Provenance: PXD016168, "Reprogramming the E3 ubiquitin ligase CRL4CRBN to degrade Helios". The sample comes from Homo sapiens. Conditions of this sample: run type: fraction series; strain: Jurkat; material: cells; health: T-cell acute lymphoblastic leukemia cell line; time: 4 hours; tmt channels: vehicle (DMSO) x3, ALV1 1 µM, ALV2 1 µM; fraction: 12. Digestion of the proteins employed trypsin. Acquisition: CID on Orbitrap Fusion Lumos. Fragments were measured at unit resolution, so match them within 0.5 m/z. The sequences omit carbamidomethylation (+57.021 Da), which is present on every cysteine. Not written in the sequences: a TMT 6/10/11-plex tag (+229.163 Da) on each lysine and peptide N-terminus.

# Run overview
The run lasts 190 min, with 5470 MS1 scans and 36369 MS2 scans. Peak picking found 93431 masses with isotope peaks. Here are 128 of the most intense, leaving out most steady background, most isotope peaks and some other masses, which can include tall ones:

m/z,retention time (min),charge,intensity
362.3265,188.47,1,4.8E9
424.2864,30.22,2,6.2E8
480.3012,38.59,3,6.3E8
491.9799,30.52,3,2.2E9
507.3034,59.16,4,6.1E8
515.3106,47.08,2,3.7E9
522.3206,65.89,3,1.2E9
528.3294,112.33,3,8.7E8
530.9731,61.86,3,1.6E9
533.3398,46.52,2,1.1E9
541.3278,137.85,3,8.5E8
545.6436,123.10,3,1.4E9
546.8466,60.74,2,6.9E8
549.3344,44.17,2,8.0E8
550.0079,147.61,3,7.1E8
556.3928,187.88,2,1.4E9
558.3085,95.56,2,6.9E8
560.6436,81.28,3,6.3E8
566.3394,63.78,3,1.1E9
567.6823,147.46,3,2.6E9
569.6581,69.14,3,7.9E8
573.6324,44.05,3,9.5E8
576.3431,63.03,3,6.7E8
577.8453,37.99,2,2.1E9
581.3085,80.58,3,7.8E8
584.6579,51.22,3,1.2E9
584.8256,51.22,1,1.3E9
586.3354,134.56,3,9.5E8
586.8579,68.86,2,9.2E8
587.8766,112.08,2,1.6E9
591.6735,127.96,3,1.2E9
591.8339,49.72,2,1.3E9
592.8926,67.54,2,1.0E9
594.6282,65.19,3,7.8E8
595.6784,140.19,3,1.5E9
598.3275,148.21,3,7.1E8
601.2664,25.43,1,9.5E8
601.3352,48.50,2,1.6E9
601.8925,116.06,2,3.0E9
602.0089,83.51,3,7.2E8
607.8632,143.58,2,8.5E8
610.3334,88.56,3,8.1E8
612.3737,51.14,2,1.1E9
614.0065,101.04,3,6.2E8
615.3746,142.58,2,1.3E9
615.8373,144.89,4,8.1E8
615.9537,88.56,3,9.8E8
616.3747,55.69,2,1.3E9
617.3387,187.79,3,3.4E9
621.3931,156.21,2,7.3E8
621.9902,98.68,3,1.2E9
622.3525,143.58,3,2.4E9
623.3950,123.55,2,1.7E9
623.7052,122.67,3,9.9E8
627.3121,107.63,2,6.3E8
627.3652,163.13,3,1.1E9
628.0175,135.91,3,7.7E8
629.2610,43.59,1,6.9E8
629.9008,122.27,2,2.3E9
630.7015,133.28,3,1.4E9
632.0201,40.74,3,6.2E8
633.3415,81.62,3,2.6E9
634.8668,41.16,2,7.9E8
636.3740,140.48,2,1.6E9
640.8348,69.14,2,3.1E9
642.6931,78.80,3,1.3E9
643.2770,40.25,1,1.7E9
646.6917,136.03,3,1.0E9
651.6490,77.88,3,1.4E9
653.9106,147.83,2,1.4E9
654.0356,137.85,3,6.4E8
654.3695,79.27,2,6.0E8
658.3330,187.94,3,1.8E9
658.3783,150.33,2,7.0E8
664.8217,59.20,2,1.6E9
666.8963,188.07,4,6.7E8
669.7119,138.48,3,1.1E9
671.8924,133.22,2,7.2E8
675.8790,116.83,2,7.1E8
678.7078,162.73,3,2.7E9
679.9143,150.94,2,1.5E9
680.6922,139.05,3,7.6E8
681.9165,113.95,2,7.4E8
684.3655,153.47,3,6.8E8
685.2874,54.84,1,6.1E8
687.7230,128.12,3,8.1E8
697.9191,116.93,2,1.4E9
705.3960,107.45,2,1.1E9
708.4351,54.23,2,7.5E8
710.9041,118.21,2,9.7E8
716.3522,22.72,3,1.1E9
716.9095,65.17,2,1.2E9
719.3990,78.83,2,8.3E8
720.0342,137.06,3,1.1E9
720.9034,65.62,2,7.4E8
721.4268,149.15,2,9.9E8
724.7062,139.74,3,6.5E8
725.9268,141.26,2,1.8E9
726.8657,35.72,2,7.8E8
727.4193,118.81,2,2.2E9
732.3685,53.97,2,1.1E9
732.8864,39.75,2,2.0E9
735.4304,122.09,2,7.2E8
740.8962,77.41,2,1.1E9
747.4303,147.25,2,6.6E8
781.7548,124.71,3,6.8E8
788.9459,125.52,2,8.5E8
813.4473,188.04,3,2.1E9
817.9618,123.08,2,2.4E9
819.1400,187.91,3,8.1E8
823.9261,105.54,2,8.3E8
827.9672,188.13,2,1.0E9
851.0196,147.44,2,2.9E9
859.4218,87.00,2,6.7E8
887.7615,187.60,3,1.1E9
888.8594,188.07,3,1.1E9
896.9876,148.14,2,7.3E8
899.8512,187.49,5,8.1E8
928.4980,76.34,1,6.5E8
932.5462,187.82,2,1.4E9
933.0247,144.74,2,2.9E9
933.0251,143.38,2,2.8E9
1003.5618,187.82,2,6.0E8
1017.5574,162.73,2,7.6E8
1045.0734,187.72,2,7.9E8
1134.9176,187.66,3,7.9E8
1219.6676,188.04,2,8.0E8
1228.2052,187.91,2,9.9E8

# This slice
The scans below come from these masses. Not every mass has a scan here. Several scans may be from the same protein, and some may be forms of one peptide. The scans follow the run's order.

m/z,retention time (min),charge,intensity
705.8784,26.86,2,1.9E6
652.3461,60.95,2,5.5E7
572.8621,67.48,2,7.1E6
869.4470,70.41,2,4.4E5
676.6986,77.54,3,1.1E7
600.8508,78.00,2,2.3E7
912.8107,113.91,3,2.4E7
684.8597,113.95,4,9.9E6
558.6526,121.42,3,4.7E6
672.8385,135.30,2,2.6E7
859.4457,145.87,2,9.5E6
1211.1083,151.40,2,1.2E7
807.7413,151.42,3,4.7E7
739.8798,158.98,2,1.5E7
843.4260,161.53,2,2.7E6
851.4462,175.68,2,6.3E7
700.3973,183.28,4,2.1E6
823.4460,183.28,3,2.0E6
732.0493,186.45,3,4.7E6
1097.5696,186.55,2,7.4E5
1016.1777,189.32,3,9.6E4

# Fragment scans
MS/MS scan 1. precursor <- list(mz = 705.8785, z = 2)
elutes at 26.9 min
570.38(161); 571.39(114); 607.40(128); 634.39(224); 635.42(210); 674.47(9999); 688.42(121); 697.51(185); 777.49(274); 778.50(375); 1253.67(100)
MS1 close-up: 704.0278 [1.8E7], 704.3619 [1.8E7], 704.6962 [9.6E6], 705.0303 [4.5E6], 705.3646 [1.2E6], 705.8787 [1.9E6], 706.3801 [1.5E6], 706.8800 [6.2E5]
Marked peaks: y(3) +CAK at 607.40; y(5) +AV at 777.49; b(4) at 634.39
Top candidate: AAM(ox)DAVCAK [90%]

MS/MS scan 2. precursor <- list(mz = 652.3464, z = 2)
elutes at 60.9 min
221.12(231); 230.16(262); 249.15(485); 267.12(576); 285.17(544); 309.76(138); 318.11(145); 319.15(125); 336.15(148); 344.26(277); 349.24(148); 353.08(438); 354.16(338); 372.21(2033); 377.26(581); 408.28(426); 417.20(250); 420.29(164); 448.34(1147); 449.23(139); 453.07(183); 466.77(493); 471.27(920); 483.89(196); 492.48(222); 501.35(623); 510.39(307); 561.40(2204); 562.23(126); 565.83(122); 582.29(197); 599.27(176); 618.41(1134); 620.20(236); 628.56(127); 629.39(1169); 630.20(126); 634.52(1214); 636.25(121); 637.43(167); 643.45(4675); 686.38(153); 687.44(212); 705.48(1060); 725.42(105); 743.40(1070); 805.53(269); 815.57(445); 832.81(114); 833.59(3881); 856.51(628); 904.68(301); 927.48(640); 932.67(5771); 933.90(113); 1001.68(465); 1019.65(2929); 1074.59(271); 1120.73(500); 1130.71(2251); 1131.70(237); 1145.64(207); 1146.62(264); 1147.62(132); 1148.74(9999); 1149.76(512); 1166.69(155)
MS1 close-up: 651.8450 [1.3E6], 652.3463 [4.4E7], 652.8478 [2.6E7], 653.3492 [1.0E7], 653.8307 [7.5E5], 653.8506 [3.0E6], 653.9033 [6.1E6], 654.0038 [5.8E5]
Marked peaks: y(2) +EH at 285.17; y(3) +S at 372.21; y(4) +V at 471.27; y(7) +GSQ at 743.40; y(8) +I at 856.51; y(9) +A at 927.48; b(1) +F at 377.26; b(2) +A at 448.34; b(3) +I at 561.40; b(4) +G at 618.41; b(5) +S at 705.48; b(6) +Q at 833.59; b(7) +V at 932.67; b(8) +S at 1019.65; b(9) +E at 1148.74; y(2)-H2O at 267.12; b(5)-H2O at 687.44; b(6)-H2O at 815.57; b(8)-H2O at 1001.68; b(9)-H2O at 1130.71; a(6) at 805.53; a(7) at 904.68; a(9) at 1120.73; p-H2O++ at 643.45; b(2) isotope at 449.23; b(3) isotope at 562.23; b(9) isotope at 1149.76
Top candidate: FAIGSQVSEH [99%]

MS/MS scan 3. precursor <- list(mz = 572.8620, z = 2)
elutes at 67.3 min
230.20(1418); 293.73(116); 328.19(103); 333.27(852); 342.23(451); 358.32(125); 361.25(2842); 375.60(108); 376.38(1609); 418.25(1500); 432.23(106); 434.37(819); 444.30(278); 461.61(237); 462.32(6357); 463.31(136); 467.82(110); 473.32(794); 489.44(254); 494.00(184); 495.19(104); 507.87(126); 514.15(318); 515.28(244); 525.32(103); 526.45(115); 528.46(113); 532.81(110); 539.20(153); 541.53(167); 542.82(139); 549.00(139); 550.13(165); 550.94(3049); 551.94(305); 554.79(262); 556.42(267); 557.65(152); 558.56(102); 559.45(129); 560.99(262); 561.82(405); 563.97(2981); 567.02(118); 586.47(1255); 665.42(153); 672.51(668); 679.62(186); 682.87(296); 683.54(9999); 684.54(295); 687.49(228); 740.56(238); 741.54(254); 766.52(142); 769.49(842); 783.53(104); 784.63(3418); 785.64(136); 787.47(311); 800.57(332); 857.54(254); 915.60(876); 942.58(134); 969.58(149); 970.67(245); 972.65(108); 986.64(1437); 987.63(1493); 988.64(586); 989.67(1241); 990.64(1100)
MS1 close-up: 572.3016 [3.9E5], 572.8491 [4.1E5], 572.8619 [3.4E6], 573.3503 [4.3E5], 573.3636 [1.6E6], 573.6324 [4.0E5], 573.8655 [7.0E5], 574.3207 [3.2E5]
Marked peaks: no assignments
Top candidate: not identified

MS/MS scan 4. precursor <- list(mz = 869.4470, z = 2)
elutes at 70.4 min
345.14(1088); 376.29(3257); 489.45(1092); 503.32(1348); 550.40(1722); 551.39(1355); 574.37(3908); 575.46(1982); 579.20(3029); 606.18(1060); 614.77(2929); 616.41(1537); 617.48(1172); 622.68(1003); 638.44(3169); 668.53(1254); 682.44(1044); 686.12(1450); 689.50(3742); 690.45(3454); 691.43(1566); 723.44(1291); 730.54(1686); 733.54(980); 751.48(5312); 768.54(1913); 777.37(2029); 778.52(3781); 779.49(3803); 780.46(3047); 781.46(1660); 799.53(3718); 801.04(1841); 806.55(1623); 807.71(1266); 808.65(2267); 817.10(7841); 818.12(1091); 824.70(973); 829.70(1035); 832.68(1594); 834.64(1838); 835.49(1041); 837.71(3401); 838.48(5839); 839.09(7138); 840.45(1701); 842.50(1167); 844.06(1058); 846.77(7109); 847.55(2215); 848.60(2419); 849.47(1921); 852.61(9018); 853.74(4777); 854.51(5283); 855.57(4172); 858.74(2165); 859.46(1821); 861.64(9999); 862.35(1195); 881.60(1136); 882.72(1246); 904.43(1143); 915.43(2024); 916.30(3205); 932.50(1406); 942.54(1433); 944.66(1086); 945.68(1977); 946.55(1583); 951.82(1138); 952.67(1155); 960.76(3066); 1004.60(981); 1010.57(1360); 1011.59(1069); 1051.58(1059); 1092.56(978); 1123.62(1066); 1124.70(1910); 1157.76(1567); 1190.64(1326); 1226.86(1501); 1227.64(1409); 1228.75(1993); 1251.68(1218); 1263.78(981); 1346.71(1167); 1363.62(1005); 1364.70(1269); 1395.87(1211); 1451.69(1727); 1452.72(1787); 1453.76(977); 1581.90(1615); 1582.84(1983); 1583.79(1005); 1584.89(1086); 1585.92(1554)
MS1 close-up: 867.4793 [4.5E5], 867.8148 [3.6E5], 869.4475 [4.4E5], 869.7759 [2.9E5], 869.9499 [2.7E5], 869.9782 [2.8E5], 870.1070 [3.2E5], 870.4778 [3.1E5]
Marked peaks: no assignments
Top candidate: none found

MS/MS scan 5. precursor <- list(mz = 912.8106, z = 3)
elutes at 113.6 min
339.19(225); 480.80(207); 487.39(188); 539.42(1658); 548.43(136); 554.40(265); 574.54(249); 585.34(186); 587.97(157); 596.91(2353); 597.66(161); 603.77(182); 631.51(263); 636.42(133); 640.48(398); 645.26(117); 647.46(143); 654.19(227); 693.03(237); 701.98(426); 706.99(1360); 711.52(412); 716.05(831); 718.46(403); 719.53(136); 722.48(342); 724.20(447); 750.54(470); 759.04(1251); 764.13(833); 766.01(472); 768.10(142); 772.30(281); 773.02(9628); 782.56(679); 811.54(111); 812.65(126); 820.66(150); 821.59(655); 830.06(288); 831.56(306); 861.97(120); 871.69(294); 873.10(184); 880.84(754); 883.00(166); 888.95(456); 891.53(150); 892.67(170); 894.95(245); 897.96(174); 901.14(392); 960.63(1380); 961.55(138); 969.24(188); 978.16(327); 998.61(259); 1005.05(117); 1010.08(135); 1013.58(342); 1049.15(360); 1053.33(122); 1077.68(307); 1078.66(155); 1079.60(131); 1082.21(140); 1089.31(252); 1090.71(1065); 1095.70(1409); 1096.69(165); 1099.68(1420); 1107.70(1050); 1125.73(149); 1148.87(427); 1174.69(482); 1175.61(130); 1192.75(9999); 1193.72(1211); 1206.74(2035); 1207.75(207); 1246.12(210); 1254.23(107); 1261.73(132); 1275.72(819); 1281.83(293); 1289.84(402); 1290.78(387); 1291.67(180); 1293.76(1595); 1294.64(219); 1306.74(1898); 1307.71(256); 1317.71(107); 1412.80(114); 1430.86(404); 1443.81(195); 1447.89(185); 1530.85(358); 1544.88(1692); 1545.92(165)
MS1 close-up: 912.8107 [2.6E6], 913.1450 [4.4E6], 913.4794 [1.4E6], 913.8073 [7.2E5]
Marked peaks: y(5) at 539.42; y(6) +T at 640.48; y(7) +A at 711.52; y(8) +A at 782.56; y(10) +SE at 998.61; y(11) +P at 1095.70; y(12) +P at 1192.75; y(12)++ at 596.91; y(13) +N at 1306.74; y(14) +H at 1443.81; y(14)++ at 722.48; y(15) +S at 1530.85; y(15)++ at 766.01; y(17)++ +FV at 888.95; b(4) at 574.54; b(6) +SG at 718.46; b(7) +L at 831.56; b(8) +E at 960.63; b(9) +F at 1107.70; b(10) +V at 1206.74; b(11) +S at 1293.76; b(12) +H at 1430.86; b(12)++ at 716.05; b(13) +N at 1544.88; b(13)++ at 773.02; b(14)++ +P at 821.59; b(17)++ +PSE at 978.16; b(18)++ +A at 1013.58; b(19)++ +A at 1049.15; b(20)++ +T at 1099.68; b(24)++ at 1281.83; y(11)-H2O at 1077.68; y(12)-H2O at 1174.69; b(11)-H2O at 1275.72; b(12)-H2O++ at 706.99; b(13)-H2O++ at 764.13; b(20)-H2O++ at 1090.71; b(6) isotope at 719.53; b(8) isotope at 961.55; y(11)-H2O isotope at 1078.66; y(11) isotope at 1096.69; y(12)-H2O isotope at 1175.61; y(12) isotope at 1193.72; b(10) isotope at 1207.75; b(11) isotope at 1294.64; y(13) isotope at 1307.71; b(13) isotope at 1545.92
Top candidate: GSISSGLEFVSHNPPSEAATPPVAR [99%]

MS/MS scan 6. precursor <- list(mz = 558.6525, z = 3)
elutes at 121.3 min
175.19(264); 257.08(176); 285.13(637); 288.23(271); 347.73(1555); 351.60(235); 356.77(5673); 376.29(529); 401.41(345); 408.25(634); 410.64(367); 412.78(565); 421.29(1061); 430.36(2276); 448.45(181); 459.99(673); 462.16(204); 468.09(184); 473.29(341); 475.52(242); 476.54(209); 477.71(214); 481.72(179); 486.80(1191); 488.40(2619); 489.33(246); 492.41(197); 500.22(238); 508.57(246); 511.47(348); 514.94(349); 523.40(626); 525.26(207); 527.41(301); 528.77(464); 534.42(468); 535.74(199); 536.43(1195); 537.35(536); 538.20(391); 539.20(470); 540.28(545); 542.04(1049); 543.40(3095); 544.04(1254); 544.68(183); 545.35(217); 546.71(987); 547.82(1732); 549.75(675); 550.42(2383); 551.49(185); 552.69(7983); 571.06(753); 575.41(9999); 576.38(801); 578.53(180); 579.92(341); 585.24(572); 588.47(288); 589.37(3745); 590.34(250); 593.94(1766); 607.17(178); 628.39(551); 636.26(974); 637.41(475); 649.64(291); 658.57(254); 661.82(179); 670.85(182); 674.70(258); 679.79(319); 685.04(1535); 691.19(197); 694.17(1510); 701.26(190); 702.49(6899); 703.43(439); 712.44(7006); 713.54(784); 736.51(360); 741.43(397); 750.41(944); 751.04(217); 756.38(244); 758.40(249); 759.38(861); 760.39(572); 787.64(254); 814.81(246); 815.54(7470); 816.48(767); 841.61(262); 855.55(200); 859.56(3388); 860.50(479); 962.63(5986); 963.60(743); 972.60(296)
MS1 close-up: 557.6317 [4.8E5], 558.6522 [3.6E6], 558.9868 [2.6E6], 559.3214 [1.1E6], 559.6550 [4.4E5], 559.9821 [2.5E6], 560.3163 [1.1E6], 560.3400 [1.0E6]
Marked peaks: y(1) +R at 175.19; y(2) +L at 288.23; y(3) +L at 401.41; y(4) +S at 488.40; y(5) +S at 575.41; y(6) +H at 712.44; y(6)++ at 356.77; y(7) +F at 859.56; y(7)++ at 430.36; y(8) +L at 972.60; y(8)++ at 486.80; y(9)++ +I at 543.40; y(11)++ +TE at 658.57; b(3) +ETE at 589.37; b(4) +I at 702.49; b(5) +L at 815.54; b(6) +F at 962.63; b(7)++ +H at 550.42; b(8)++ +S at 593.94; b(10)++ +SL at 694.17; b(11)++ +L at 750.41; y(6)-H2O++ at 347.73; y(7)-H2O++ at 421.29; b(10)-H2O++ at 685.04; p-H2O+++ at 552.69; y(4) isotope at 489.33; y(5) isotope at 576.38; b(3) isotope at 590.34; b(4) isotope at 703.43; y(6) isotope at 713.54; b(5) isotope at 816.48; y(7) isotope at 860.50; b(6) isotope at 963.60
Top candidate: ETEILFHSSLLR [99%]

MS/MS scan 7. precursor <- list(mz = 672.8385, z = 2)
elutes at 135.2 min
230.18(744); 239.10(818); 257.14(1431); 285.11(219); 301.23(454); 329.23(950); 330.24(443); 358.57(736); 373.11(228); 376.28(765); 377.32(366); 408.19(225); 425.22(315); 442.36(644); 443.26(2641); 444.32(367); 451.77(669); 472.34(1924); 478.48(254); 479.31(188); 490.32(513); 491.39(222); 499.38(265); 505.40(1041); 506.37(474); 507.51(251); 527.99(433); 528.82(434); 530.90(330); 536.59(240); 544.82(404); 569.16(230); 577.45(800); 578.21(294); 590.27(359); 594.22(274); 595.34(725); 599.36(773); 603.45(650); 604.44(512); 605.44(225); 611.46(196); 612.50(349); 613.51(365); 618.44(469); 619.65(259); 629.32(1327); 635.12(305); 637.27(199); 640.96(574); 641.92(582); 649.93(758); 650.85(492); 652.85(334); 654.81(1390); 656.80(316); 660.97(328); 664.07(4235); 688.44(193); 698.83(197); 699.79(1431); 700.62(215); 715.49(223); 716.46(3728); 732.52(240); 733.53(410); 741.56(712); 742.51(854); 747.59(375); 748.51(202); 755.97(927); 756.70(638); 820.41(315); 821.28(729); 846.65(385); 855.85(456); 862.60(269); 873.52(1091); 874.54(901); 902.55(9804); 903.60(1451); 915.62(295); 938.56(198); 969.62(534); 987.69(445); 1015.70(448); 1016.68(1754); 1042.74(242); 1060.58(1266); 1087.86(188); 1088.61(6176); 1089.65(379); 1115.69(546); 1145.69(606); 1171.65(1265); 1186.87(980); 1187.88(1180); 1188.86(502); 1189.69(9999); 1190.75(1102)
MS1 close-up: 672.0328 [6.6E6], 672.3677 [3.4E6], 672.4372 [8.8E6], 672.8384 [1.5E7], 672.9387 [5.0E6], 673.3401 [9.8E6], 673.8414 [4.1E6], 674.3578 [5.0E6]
Marked peaks: y(2) +TH at 257.14; y(3) +W at 443.26; y(4) +W at 629.32; y(6) +PF at 873.52; b(2) +QN at 472.34; b(4) +PF at 716.46; b(5) +W at 902.55; b(6) +W at 1088.61; b(7) +T at 1189.69; y(2)-H2O at 239.10; y(3)-H2O at 425.22; b(7)-H2O at 1171.65; a(6) at 1060.58; p-H2O++ at 664.07; b(5) isotope at 903.60; b(6) isotope at 1089.65; b(7) isotope at 1190.75
Top candidate: QNPFWWTH [99%]

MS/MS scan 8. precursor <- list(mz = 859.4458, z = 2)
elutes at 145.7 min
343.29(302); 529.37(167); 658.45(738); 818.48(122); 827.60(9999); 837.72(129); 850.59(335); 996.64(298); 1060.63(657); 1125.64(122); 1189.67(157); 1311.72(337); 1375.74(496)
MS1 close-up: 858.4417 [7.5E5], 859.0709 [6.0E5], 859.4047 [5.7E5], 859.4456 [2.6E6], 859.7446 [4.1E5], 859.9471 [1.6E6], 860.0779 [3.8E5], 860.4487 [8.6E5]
Marked peaks: y(8) at 1060.63; y(9) +E at 1189.67; y(10) +W at 1375.74; b(1) +I at 343.29; b(2) +W at 529.37; b(3) +E at 658.45; p-H2O++ at 850.59
Top candidate: IWEPTYTIM(ox)YR [90%]

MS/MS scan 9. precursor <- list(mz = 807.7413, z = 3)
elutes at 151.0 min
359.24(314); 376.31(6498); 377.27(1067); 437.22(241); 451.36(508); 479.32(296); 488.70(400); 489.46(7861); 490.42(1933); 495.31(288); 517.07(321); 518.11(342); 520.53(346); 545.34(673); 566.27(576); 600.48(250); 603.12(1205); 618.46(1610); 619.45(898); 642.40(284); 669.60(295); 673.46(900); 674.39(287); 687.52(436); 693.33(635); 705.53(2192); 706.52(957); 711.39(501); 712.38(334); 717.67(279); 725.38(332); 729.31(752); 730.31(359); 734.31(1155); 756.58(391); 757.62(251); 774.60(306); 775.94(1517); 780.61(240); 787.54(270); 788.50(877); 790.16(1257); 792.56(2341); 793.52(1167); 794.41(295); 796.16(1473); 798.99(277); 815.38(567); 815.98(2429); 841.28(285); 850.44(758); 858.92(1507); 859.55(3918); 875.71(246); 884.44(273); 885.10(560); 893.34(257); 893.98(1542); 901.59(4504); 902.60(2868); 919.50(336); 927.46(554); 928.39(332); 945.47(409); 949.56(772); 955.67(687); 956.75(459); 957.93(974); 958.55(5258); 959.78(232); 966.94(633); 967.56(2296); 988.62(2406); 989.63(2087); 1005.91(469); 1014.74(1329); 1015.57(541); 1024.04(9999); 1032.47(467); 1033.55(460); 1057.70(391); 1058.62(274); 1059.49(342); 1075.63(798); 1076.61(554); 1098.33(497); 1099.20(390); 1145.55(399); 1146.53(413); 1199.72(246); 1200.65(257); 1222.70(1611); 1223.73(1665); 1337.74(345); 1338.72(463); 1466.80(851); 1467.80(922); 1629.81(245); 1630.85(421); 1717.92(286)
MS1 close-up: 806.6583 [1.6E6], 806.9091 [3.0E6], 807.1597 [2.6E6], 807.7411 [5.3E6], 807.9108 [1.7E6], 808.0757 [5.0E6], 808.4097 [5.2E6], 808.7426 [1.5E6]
Marked peaks: y(1) +K at 376.31; y(2) +L at 489.46; y(3) +E at 618.46; y(4) +S at 705.53; y(5) +S at 792.56; y(6) +Y at 955.67; y(8) +DE at 1199.72; y(10)++ +SF at 717.67; b(3) +ESV at 545.34; b(4) +Q at 673.46; b(5) +D at 788.50; b(6) +L at 901.59; b(8) +SS at 1075.63; b(9) +F at 1222.70; b(10) +D at 1337.74; b(10)++ at 669.60; b(11) +E at 1466.80; b(11)++ at 734.31; b(12) +Y at 1629.81; b(13)++ +S at 858.92; y(4)-H2O at 687.52; y(5)-H2O at 774.60; b(9)-H2O++ at 603.12; b(15)-H2O++ at 957.93; b(16)-H2O++ at 1014.74; b(7) or y(15)++ at 988.62; y(1) isotope at 377.27; y(2) isotope at 490.42; b(4) isotope at 674.39; y(4) isotope at 706.52; y(5) isotope at 793.52; y(6) isotope at 956.75; b(8) isotope at 1076.61; b(11) isotope at 1467.80
Top candidate: ESVQDLSSFDEYSSELK [99%]

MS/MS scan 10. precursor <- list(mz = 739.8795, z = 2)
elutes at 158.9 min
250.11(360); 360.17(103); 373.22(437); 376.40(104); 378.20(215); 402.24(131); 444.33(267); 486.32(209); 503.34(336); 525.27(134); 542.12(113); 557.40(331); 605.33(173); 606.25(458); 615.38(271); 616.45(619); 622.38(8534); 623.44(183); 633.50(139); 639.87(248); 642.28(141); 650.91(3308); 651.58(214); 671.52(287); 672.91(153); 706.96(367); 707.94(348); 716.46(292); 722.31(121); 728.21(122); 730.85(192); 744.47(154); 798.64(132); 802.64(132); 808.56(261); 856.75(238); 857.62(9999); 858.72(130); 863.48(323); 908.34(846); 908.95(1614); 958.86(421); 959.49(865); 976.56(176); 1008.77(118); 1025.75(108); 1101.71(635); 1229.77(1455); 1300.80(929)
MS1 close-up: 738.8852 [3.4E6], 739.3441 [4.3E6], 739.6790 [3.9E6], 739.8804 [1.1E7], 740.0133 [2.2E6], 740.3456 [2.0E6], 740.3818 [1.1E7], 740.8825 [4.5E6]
Marked peaks: y(2) +AC at 250.11; y(3) +Q at 378.20; y(4) +F at 525.27; y(5) +P at 622.38; y(7) +QL at 863.48; b(3) +GSE at 503.34; b(4) +L at 616.45; b(5) +Q at 744.47; b(6) +L at 857.62; b(8) +PF at 1101.71; b(9) +Q at 1229.77; b(10) +A at 1300.80; y(8)-NH3 at 959.49; b(3)-NH3 at 486.32; a(5) at 716.46; y(5) isotope at 623.44; b(6) isotope at 858.72
Top candidate: GSELQLPFQAC [99%]

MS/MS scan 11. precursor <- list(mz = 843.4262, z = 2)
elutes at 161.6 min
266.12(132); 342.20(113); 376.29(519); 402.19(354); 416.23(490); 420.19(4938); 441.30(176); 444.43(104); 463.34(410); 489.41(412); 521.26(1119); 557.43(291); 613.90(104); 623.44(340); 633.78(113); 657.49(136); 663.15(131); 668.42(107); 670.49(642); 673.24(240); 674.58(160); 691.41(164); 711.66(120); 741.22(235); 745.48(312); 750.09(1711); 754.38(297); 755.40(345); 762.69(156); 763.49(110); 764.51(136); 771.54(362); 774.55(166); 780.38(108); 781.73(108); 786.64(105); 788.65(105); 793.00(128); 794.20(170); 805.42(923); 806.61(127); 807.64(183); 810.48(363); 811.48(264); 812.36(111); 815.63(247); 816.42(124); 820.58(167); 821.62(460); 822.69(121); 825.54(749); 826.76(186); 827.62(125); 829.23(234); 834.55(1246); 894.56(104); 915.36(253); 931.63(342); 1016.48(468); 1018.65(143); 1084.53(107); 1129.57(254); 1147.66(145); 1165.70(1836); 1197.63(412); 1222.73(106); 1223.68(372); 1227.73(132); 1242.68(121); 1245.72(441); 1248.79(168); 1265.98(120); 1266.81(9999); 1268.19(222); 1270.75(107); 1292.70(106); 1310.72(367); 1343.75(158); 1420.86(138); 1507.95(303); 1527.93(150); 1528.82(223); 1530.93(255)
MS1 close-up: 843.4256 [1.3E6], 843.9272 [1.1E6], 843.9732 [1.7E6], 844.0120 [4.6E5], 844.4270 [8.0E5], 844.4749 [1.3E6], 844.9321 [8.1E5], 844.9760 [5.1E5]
Marked peaks: y(4) at 420.19; y(5) +T at 521.26; y(7) +SF at 755.40; y(8) +C at 915.36; y(9) +T at 1016.48; y(10) +I at 1129.57; b(3) +TII at 557.43; b(4) +I at 670.49; b(5) +T at 771.54; b(6) +C at 931.63; b(8) +SF at 1165.70; b(9) +T at 1266.81; b(12) +PGS at 1507.95; y(4)-H2O at 402.19; a(2) at 416.23; p-H2O++ at 834.55
Top candidate: TIIITCSFTPGSC [99%]

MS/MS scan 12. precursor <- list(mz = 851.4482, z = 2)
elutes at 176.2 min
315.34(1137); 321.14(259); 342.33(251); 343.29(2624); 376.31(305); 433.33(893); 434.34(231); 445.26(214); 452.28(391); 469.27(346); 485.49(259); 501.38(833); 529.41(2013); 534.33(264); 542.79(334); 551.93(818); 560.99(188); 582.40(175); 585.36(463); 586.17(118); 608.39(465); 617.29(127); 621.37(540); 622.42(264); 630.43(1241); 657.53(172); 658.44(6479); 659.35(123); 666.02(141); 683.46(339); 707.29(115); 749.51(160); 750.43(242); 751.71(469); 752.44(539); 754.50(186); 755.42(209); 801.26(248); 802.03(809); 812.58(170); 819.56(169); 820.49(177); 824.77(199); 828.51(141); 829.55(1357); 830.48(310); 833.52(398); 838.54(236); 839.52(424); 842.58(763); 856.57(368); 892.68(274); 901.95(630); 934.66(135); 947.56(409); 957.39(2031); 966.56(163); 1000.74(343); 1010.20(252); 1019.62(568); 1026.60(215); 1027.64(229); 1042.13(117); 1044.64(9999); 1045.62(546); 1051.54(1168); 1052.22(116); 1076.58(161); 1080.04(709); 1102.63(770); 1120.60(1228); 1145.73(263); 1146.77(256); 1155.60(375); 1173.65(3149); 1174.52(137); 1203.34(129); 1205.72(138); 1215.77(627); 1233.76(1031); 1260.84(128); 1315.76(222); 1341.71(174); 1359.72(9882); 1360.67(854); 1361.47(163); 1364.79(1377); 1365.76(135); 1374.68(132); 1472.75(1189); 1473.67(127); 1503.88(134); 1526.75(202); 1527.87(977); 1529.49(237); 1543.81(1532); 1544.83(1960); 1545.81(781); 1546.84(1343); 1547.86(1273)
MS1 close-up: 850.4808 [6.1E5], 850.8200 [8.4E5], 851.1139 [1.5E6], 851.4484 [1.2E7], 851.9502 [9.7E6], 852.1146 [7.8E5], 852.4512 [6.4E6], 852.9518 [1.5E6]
Compared with scan 8, this peptide measures about 16.00 Da lighter. Recurring here: that scan's b(1), b(2) and b(3). Moved by the same mass: scan 8's y(8) to 1044.64, y(9) to 1173.65, y(10) to 1359.72.
Marked peaks: y(3) +MYR at 469.27; y(4) +I at 582.40; y(5) +T at 683.46; y(5)++ at 342.33; y(7) +TY at 947.56; y(8) +P at 1044.64; y(9) +E at 1173.65; y(10) +W at 1359.72; b(1) +I at 343.29; b(2) +W at 529.41; b(3) +E at 658.44; b(4) +P at 755.42; b(5) +T at 856.57; b(6) +Y at 1019.62; b(7) +T at 1120.60; b(8) +I at 1233.76; b(9) +M at 1364.79; b(10) +Y at 1527.87; y(2)-NH3 at 321.14; y(3)-NH3 at 452.28; y(6)-NH3 at 829.55; y(8)-H2O at 1026.60; y(8)-NH3 at 1027.64; y(9)-H2O at 1155.60; b(5)-H2O at 838.54; b(7)-H2O at 1102.63; b(8)-H2O at 1215.77; a(1) at 315.34; a(2) at 501.38; a(3) at 630.43; p-H2O++ at 842.58; b(3) isotope at 659.35; y(6)-NH3 isotope at 830.48; y(8) isotope at 1045.62; y(9) isotope at 1174.52; y(10) isotope at 1360.67; b(9) isotope at 1365.76
Top candidate: IWEPTYTIMYR [99%]

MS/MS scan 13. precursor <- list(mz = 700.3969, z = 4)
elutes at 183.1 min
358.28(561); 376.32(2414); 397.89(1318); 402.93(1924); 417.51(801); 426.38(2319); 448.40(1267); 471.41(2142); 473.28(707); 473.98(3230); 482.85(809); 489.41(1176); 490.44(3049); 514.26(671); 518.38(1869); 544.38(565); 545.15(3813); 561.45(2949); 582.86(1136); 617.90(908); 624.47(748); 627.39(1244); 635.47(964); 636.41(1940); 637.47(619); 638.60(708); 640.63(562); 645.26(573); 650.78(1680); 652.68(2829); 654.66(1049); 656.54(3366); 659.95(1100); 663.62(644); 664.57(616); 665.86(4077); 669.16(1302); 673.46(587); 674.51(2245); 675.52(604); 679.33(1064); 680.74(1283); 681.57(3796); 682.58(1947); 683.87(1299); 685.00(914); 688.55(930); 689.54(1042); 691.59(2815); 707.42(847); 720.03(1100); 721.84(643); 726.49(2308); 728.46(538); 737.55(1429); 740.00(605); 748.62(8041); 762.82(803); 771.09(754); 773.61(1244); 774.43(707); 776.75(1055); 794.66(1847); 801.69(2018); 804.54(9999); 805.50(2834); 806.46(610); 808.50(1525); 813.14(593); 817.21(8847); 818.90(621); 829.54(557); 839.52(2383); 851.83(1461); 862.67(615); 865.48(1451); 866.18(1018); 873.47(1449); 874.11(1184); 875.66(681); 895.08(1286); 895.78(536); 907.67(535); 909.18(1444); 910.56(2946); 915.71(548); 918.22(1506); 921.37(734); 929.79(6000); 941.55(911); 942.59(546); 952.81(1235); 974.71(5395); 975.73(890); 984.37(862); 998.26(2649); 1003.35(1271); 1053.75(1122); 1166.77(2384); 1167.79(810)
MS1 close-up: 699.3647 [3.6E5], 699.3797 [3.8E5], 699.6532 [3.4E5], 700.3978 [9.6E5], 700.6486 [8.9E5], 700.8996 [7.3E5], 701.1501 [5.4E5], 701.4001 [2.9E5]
Marked peaks: y(5) at 489.41; y(6) +F at 636.41; y(7) +A at 707.42; y(8) +P at 804.54; y(9) +H at 941.55; y(13)++ at 720.03; y(14)++ +G at 748.62; y(15)++ +H at 817.21; y(15)+++ at 545.15; y(16)++ +L at 873.47; y(17)++ +A at 909.18; y(18)++ +S at 952.81; y(19)++ +T at 1003.35; b(1) +Q at 358.28; b(4) +LPL at 681.57; b(5) +L at 794.66; b(6) +T at 895.78; b(8) +SA at 1053.75; b(9) +L at 1166.77; b(10)++ +H at 652.68; b(12)++ +GL at 737.55; b(13)++ +Q at 801.69; b(15)++ +QQ at 929.79; b(16)++ +H at 998.26; b(16)+++ at 665.86; y(6) isotope at 637.47; b(4) isotope at 682.58; y(8) isotope at 805.50; y(9) isotope at 942.59; b(9) isotope at 1167.79
Top candidate: QLPLLTSALHGLQQQHPAFSGVAR [99%]

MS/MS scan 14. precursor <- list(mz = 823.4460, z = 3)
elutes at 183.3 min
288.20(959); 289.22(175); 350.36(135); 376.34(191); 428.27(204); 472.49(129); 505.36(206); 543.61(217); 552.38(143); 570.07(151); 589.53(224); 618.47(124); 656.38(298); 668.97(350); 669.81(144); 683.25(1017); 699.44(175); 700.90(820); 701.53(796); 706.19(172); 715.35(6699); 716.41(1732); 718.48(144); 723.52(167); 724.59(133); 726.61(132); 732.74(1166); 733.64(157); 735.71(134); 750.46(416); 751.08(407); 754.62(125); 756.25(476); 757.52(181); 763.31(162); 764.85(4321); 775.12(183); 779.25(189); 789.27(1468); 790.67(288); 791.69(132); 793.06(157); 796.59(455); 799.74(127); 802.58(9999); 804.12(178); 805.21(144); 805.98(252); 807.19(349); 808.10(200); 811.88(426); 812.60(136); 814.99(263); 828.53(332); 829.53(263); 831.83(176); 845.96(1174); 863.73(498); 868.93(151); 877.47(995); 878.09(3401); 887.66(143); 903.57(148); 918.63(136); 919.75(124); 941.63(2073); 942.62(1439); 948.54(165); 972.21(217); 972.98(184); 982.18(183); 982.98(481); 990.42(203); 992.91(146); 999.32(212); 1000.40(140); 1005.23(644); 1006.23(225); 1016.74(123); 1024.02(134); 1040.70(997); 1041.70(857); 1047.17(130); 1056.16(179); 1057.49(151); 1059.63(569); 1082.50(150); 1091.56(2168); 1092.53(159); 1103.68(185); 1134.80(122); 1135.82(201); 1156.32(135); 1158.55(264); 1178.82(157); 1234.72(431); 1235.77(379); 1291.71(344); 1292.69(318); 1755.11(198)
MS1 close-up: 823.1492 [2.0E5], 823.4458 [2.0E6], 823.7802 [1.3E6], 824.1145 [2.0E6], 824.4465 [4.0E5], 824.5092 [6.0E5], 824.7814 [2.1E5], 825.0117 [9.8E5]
Marked peaks: y(2) +LR at 288.20; y(6) at 715.35; y(7) +I at 828.53; y(8) +L at 941.63; y(9) +V at 1040.70; y(10)++ +H at 589.53; y(12)++ +MG at 683.25; y(19)++ at 999.32; b(11) at 1291.71; b(13)++ +HV at 764.85; b(15)++ +LI at 877.47; b(19)++ at 1091.56; b(14)-H2O++ at 811.88; y(6) isotope at 716.41; y(8) isotope at 942.62; b(11) isotope at 1292.69
Top candidate: ELGGLGM(ox)LSMGHVLIPQSDLR [98%]

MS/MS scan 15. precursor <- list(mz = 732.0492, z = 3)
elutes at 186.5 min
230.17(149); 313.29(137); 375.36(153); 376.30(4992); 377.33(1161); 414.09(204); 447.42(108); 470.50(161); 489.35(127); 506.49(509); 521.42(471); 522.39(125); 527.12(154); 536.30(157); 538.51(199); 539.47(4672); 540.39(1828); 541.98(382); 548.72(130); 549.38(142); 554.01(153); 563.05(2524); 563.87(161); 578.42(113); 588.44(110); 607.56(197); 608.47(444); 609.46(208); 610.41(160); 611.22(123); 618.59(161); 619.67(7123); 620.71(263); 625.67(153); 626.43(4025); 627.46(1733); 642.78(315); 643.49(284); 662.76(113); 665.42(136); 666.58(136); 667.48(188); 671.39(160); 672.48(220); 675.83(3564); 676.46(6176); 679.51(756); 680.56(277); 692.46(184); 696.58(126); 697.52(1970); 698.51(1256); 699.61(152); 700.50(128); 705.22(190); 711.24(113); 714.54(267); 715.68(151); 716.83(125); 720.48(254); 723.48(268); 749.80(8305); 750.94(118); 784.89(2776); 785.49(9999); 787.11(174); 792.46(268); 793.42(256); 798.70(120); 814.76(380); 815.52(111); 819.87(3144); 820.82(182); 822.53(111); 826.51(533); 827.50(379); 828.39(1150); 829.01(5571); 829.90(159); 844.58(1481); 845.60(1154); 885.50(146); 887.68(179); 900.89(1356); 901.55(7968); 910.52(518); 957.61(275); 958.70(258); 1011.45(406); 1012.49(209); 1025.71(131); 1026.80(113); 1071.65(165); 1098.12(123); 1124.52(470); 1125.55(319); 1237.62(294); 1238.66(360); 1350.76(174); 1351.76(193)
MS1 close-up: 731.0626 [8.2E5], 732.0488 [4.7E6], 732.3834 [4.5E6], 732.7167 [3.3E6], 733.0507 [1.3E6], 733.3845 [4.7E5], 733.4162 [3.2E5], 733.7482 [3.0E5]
Marked peaks: y(1) +K at 376.30; y(2) +Y at 539.47; y(3) +S at 626.43; y(4) +A at 697.52; y(5) +F at 844.58; y(6) +L at 957.61; b(7) at 1011.45; b(7)++ at 506.49; b(8) +I at 1124.52; b(8)++ at 563.05; b(9) +L at 1237.62; b(9)++ at 619.67; b(10)++ +L at 675.83; b(11)++ +F at 749.80; b(12)++ +A at 784.89; b(13)++ +S at 828.39; y(2)-H2O at 521.42; y(3)-H2O at 608.47; y(4)-H2O at 679.51; y(5)-H2O at 826.51; y(2)-H2O isotope at 522.39; y(2) isotope at 540.39; y(3) isotope at 627.46; b(7) isotope at 1012.49; b(8) isotope at 1125.55
Top candidate: M(ox)NSSCADILLFASYK [99%]

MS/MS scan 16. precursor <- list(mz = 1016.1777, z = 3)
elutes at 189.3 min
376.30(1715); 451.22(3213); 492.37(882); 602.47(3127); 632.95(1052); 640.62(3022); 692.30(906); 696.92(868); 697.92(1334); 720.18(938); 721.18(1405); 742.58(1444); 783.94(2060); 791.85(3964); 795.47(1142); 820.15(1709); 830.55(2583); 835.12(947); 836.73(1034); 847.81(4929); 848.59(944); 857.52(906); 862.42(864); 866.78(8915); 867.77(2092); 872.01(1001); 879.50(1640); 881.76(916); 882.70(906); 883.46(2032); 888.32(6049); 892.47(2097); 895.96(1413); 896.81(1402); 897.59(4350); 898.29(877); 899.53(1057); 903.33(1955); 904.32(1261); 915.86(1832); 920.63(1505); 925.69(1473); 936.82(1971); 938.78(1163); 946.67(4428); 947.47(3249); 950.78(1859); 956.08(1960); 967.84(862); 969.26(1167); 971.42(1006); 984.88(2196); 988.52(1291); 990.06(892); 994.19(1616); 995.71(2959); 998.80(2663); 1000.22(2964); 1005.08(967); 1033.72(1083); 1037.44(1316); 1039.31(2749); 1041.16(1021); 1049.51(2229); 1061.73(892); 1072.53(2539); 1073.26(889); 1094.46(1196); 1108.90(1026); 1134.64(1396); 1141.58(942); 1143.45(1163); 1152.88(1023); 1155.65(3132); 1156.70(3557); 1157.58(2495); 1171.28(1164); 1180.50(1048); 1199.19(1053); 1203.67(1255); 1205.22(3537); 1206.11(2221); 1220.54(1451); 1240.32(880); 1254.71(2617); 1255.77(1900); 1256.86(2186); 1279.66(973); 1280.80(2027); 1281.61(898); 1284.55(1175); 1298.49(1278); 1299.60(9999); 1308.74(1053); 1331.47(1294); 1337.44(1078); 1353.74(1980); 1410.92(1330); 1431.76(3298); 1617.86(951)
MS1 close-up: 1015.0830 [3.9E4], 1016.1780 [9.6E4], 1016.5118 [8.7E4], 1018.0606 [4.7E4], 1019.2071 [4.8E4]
Marked peaks: y(1) +K at 376.30; y(6) at 995.71; y(7) +C at 1155.65; y(8) +V at 1254.71; y(9) +V at 1353.74; y(10) +G at 1410.92; y(12)++ +DG at 791.85; b(8) at 1049.51; b(9) +M at 1180.50; b(10) +V at 1279.66; b(10)++ at 640.62; y(8) isotope at 1255.77
Top candidate: NFIMEGGAMVLADGGVVCIDEFDK via the M+1 peak [90%]

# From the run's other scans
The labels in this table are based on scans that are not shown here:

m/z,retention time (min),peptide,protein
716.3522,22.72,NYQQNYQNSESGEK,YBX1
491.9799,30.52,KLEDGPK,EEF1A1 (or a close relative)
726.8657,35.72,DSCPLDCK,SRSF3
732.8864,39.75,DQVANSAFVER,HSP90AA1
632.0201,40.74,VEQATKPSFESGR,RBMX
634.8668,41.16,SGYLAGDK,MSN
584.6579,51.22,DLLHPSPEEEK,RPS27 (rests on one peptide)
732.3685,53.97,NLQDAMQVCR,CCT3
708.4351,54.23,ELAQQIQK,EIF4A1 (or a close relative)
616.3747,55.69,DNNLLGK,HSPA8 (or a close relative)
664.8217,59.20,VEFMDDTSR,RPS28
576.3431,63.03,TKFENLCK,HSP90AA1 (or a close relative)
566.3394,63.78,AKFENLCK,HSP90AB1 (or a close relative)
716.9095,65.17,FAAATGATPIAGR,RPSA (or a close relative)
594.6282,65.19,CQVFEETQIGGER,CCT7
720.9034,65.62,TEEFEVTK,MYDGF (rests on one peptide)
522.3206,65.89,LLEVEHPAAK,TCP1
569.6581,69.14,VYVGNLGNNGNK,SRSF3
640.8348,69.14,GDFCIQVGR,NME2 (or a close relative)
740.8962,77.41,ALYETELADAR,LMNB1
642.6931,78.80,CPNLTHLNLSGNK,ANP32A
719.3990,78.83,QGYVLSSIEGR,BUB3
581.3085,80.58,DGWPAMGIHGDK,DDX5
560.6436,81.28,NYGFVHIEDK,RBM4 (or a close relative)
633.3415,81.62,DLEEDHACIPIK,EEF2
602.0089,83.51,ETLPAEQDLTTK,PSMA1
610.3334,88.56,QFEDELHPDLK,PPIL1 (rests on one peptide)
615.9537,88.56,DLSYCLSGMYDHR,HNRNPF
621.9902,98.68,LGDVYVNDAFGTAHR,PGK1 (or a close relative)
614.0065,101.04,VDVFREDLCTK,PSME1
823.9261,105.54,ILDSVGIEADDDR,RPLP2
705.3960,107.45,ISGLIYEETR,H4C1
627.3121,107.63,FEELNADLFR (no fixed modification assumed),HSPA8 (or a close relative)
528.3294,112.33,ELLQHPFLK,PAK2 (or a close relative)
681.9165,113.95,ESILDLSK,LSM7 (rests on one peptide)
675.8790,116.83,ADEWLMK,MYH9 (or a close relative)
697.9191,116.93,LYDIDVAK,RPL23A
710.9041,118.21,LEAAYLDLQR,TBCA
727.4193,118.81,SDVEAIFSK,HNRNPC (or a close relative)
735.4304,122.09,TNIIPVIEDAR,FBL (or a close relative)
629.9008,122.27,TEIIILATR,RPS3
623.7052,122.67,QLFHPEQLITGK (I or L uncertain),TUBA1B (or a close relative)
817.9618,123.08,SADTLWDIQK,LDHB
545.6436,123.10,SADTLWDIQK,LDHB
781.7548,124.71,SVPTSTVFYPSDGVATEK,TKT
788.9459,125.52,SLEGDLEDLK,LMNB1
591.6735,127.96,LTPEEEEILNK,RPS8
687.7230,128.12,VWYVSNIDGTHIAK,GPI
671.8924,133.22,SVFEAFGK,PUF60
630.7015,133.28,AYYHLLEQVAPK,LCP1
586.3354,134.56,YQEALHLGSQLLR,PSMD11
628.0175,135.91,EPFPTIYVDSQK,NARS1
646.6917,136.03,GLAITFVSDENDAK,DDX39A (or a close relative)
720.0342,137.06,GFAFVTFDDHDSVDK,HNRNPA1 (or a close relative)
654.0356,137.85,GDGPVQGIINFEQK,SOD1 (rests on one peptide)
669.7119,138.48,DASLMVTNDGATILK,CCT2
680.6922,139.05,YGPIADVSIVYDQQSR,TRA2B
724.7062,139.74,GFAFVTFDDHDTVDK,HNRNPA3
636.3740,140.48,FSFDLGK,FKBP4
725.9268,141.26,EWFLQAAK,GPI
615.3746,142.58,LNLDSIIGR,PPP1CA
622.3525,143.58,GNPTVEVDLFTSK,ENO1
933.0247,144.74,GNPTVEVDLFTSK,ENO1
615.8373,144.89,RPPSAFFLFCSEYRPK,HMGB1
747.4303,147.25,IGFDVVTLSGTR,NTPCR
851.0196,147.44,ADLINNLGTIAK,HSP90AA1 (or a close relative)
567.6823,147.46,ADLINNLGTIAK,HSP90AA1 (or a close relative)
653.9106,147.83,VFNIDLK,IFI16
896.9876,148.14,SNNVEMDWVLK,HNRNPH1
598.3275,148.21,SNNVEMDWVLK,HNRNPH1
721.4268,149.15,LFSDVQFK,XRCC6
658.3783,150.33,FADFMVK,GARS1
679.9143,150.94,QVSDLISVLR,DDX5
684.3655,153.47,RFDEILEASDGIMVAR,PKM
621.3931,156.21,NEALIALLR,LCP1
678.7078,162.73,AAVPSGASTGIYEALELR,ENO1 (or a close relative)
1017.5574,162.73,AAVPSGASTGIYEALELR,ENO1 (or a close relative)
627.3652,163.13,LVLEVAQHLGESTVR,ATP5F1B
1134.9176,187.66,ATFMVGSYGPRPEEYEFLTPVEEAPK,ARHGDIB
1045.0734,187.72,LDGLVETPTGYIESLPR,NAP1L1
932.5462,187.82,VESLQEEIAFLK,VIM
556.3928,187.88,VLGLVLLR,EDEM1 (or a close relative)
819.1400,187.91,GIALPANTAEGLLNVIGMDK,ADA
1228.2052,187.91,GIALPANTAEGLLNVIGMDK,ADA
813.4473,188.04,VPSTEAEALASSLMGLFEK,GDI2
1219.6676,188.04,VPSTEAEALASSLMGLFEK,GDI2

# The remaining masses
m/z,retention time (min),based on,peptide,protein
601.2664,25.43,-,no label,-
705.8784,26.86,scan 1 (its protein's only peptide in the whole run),AAM(ox)DAVCAK,NAA40 (rests on one peptide)
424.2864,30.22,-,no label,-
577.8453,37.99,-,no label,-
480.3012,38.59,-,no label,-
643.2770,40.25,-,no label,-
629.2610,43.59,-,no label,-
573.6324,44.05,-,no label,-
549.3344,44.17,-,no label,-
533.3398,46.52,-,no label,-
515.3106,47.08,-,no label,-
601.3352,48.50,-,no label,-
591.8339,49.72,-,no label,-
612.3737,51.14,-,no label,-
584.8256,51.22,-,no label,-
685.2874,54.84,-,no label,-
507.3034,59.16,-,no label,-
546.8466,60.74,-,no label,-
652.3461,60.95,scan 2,FAIGSQVSEH,MCM5
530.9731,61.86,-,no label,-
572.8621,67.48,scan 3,no label,-
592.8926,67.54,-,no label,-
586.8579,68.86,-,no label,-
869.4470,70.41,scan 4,no label,-
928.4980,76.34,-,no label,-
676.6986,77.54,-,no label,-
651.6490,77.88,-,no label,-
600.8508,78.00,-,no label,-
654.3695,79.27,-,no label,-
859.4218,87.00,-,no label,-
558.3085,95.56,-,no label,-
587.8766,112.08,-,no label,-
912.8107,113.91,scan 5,GSISSGLEFVSHNPPSEAATPPVAR,ATXN2
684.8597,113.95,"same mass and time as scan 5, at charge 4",GSISSGLEFVSHNPPSEAATPPVAR,ATXN2
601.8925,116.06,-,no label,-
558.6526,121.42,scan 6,ETEILFHSSLLR,NOL6
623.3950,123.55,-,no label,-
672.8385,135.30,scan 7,QNPFWWTH,PRPF8
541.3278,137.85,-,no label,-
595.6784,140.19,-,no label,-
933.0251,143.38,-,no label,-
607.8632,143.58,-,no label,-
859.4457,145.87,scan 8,IWEPTYTIM(ox)YR,HECTD1
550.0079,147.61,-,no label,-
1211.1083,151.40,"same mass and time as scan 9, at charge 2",ESVQDLSSFDEYSSELK,ATP6V1H
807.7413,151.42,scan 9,ESVQDLSSFDEYSSELK,ATP6V1H
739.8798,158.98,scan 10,GSELQLPFQAC,PRPF8
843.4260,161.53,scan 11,TIIITCSFTPGSC,PRPF8
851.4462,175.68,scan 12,IWEPTYTIMYR,HECTD1
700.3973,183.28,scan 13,QLPLLTSALHGLQQQHPAFSGVAR,NOL6
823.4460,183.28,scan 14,ELGGLGM(ox)LSMGHVLIPQSDLR,PRPF8
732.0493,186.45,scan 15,M(ox)NSSCADILLFASYK,PRPF8
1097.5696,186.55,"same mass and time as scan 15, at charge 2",M(ox)NSSCADILLFASYK,PRPF8
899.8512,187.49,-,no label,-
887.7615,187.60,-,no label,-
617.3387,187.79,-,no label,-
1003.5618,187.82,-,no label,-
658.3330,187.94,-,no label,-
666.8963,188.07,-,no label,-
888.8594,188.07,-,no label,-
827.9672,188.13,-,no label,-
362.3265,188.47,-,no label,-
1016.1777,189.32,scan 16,NFIMEGGAMVLADGGVVCIDEFDK via the M+1 peak,MCM5

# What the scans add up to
- Scans 2 and 16: 2 peptides of DNA replication licensing factor MCM5 (MCM5, P33992). These scans cover residues 426-449 and 683-692 of its 734 residues.
- Scans 6 and 13: 2 peptides of Nucleolar protein 6 (NOL6, Q9H6R4). These scans cover residues 74-85 and 833-856 of its 1146 residues.
- Scans 7, 10, 11, 14 and 15: 5 peptides of Pre-mRNA-processing-splicing factor 8 (PRPF8, Q6P2Q9). These scans cover residues 1321-1341, 1450-1457, 1622-1636, 1886-1896 and 2211-2223 of its 2335 residues.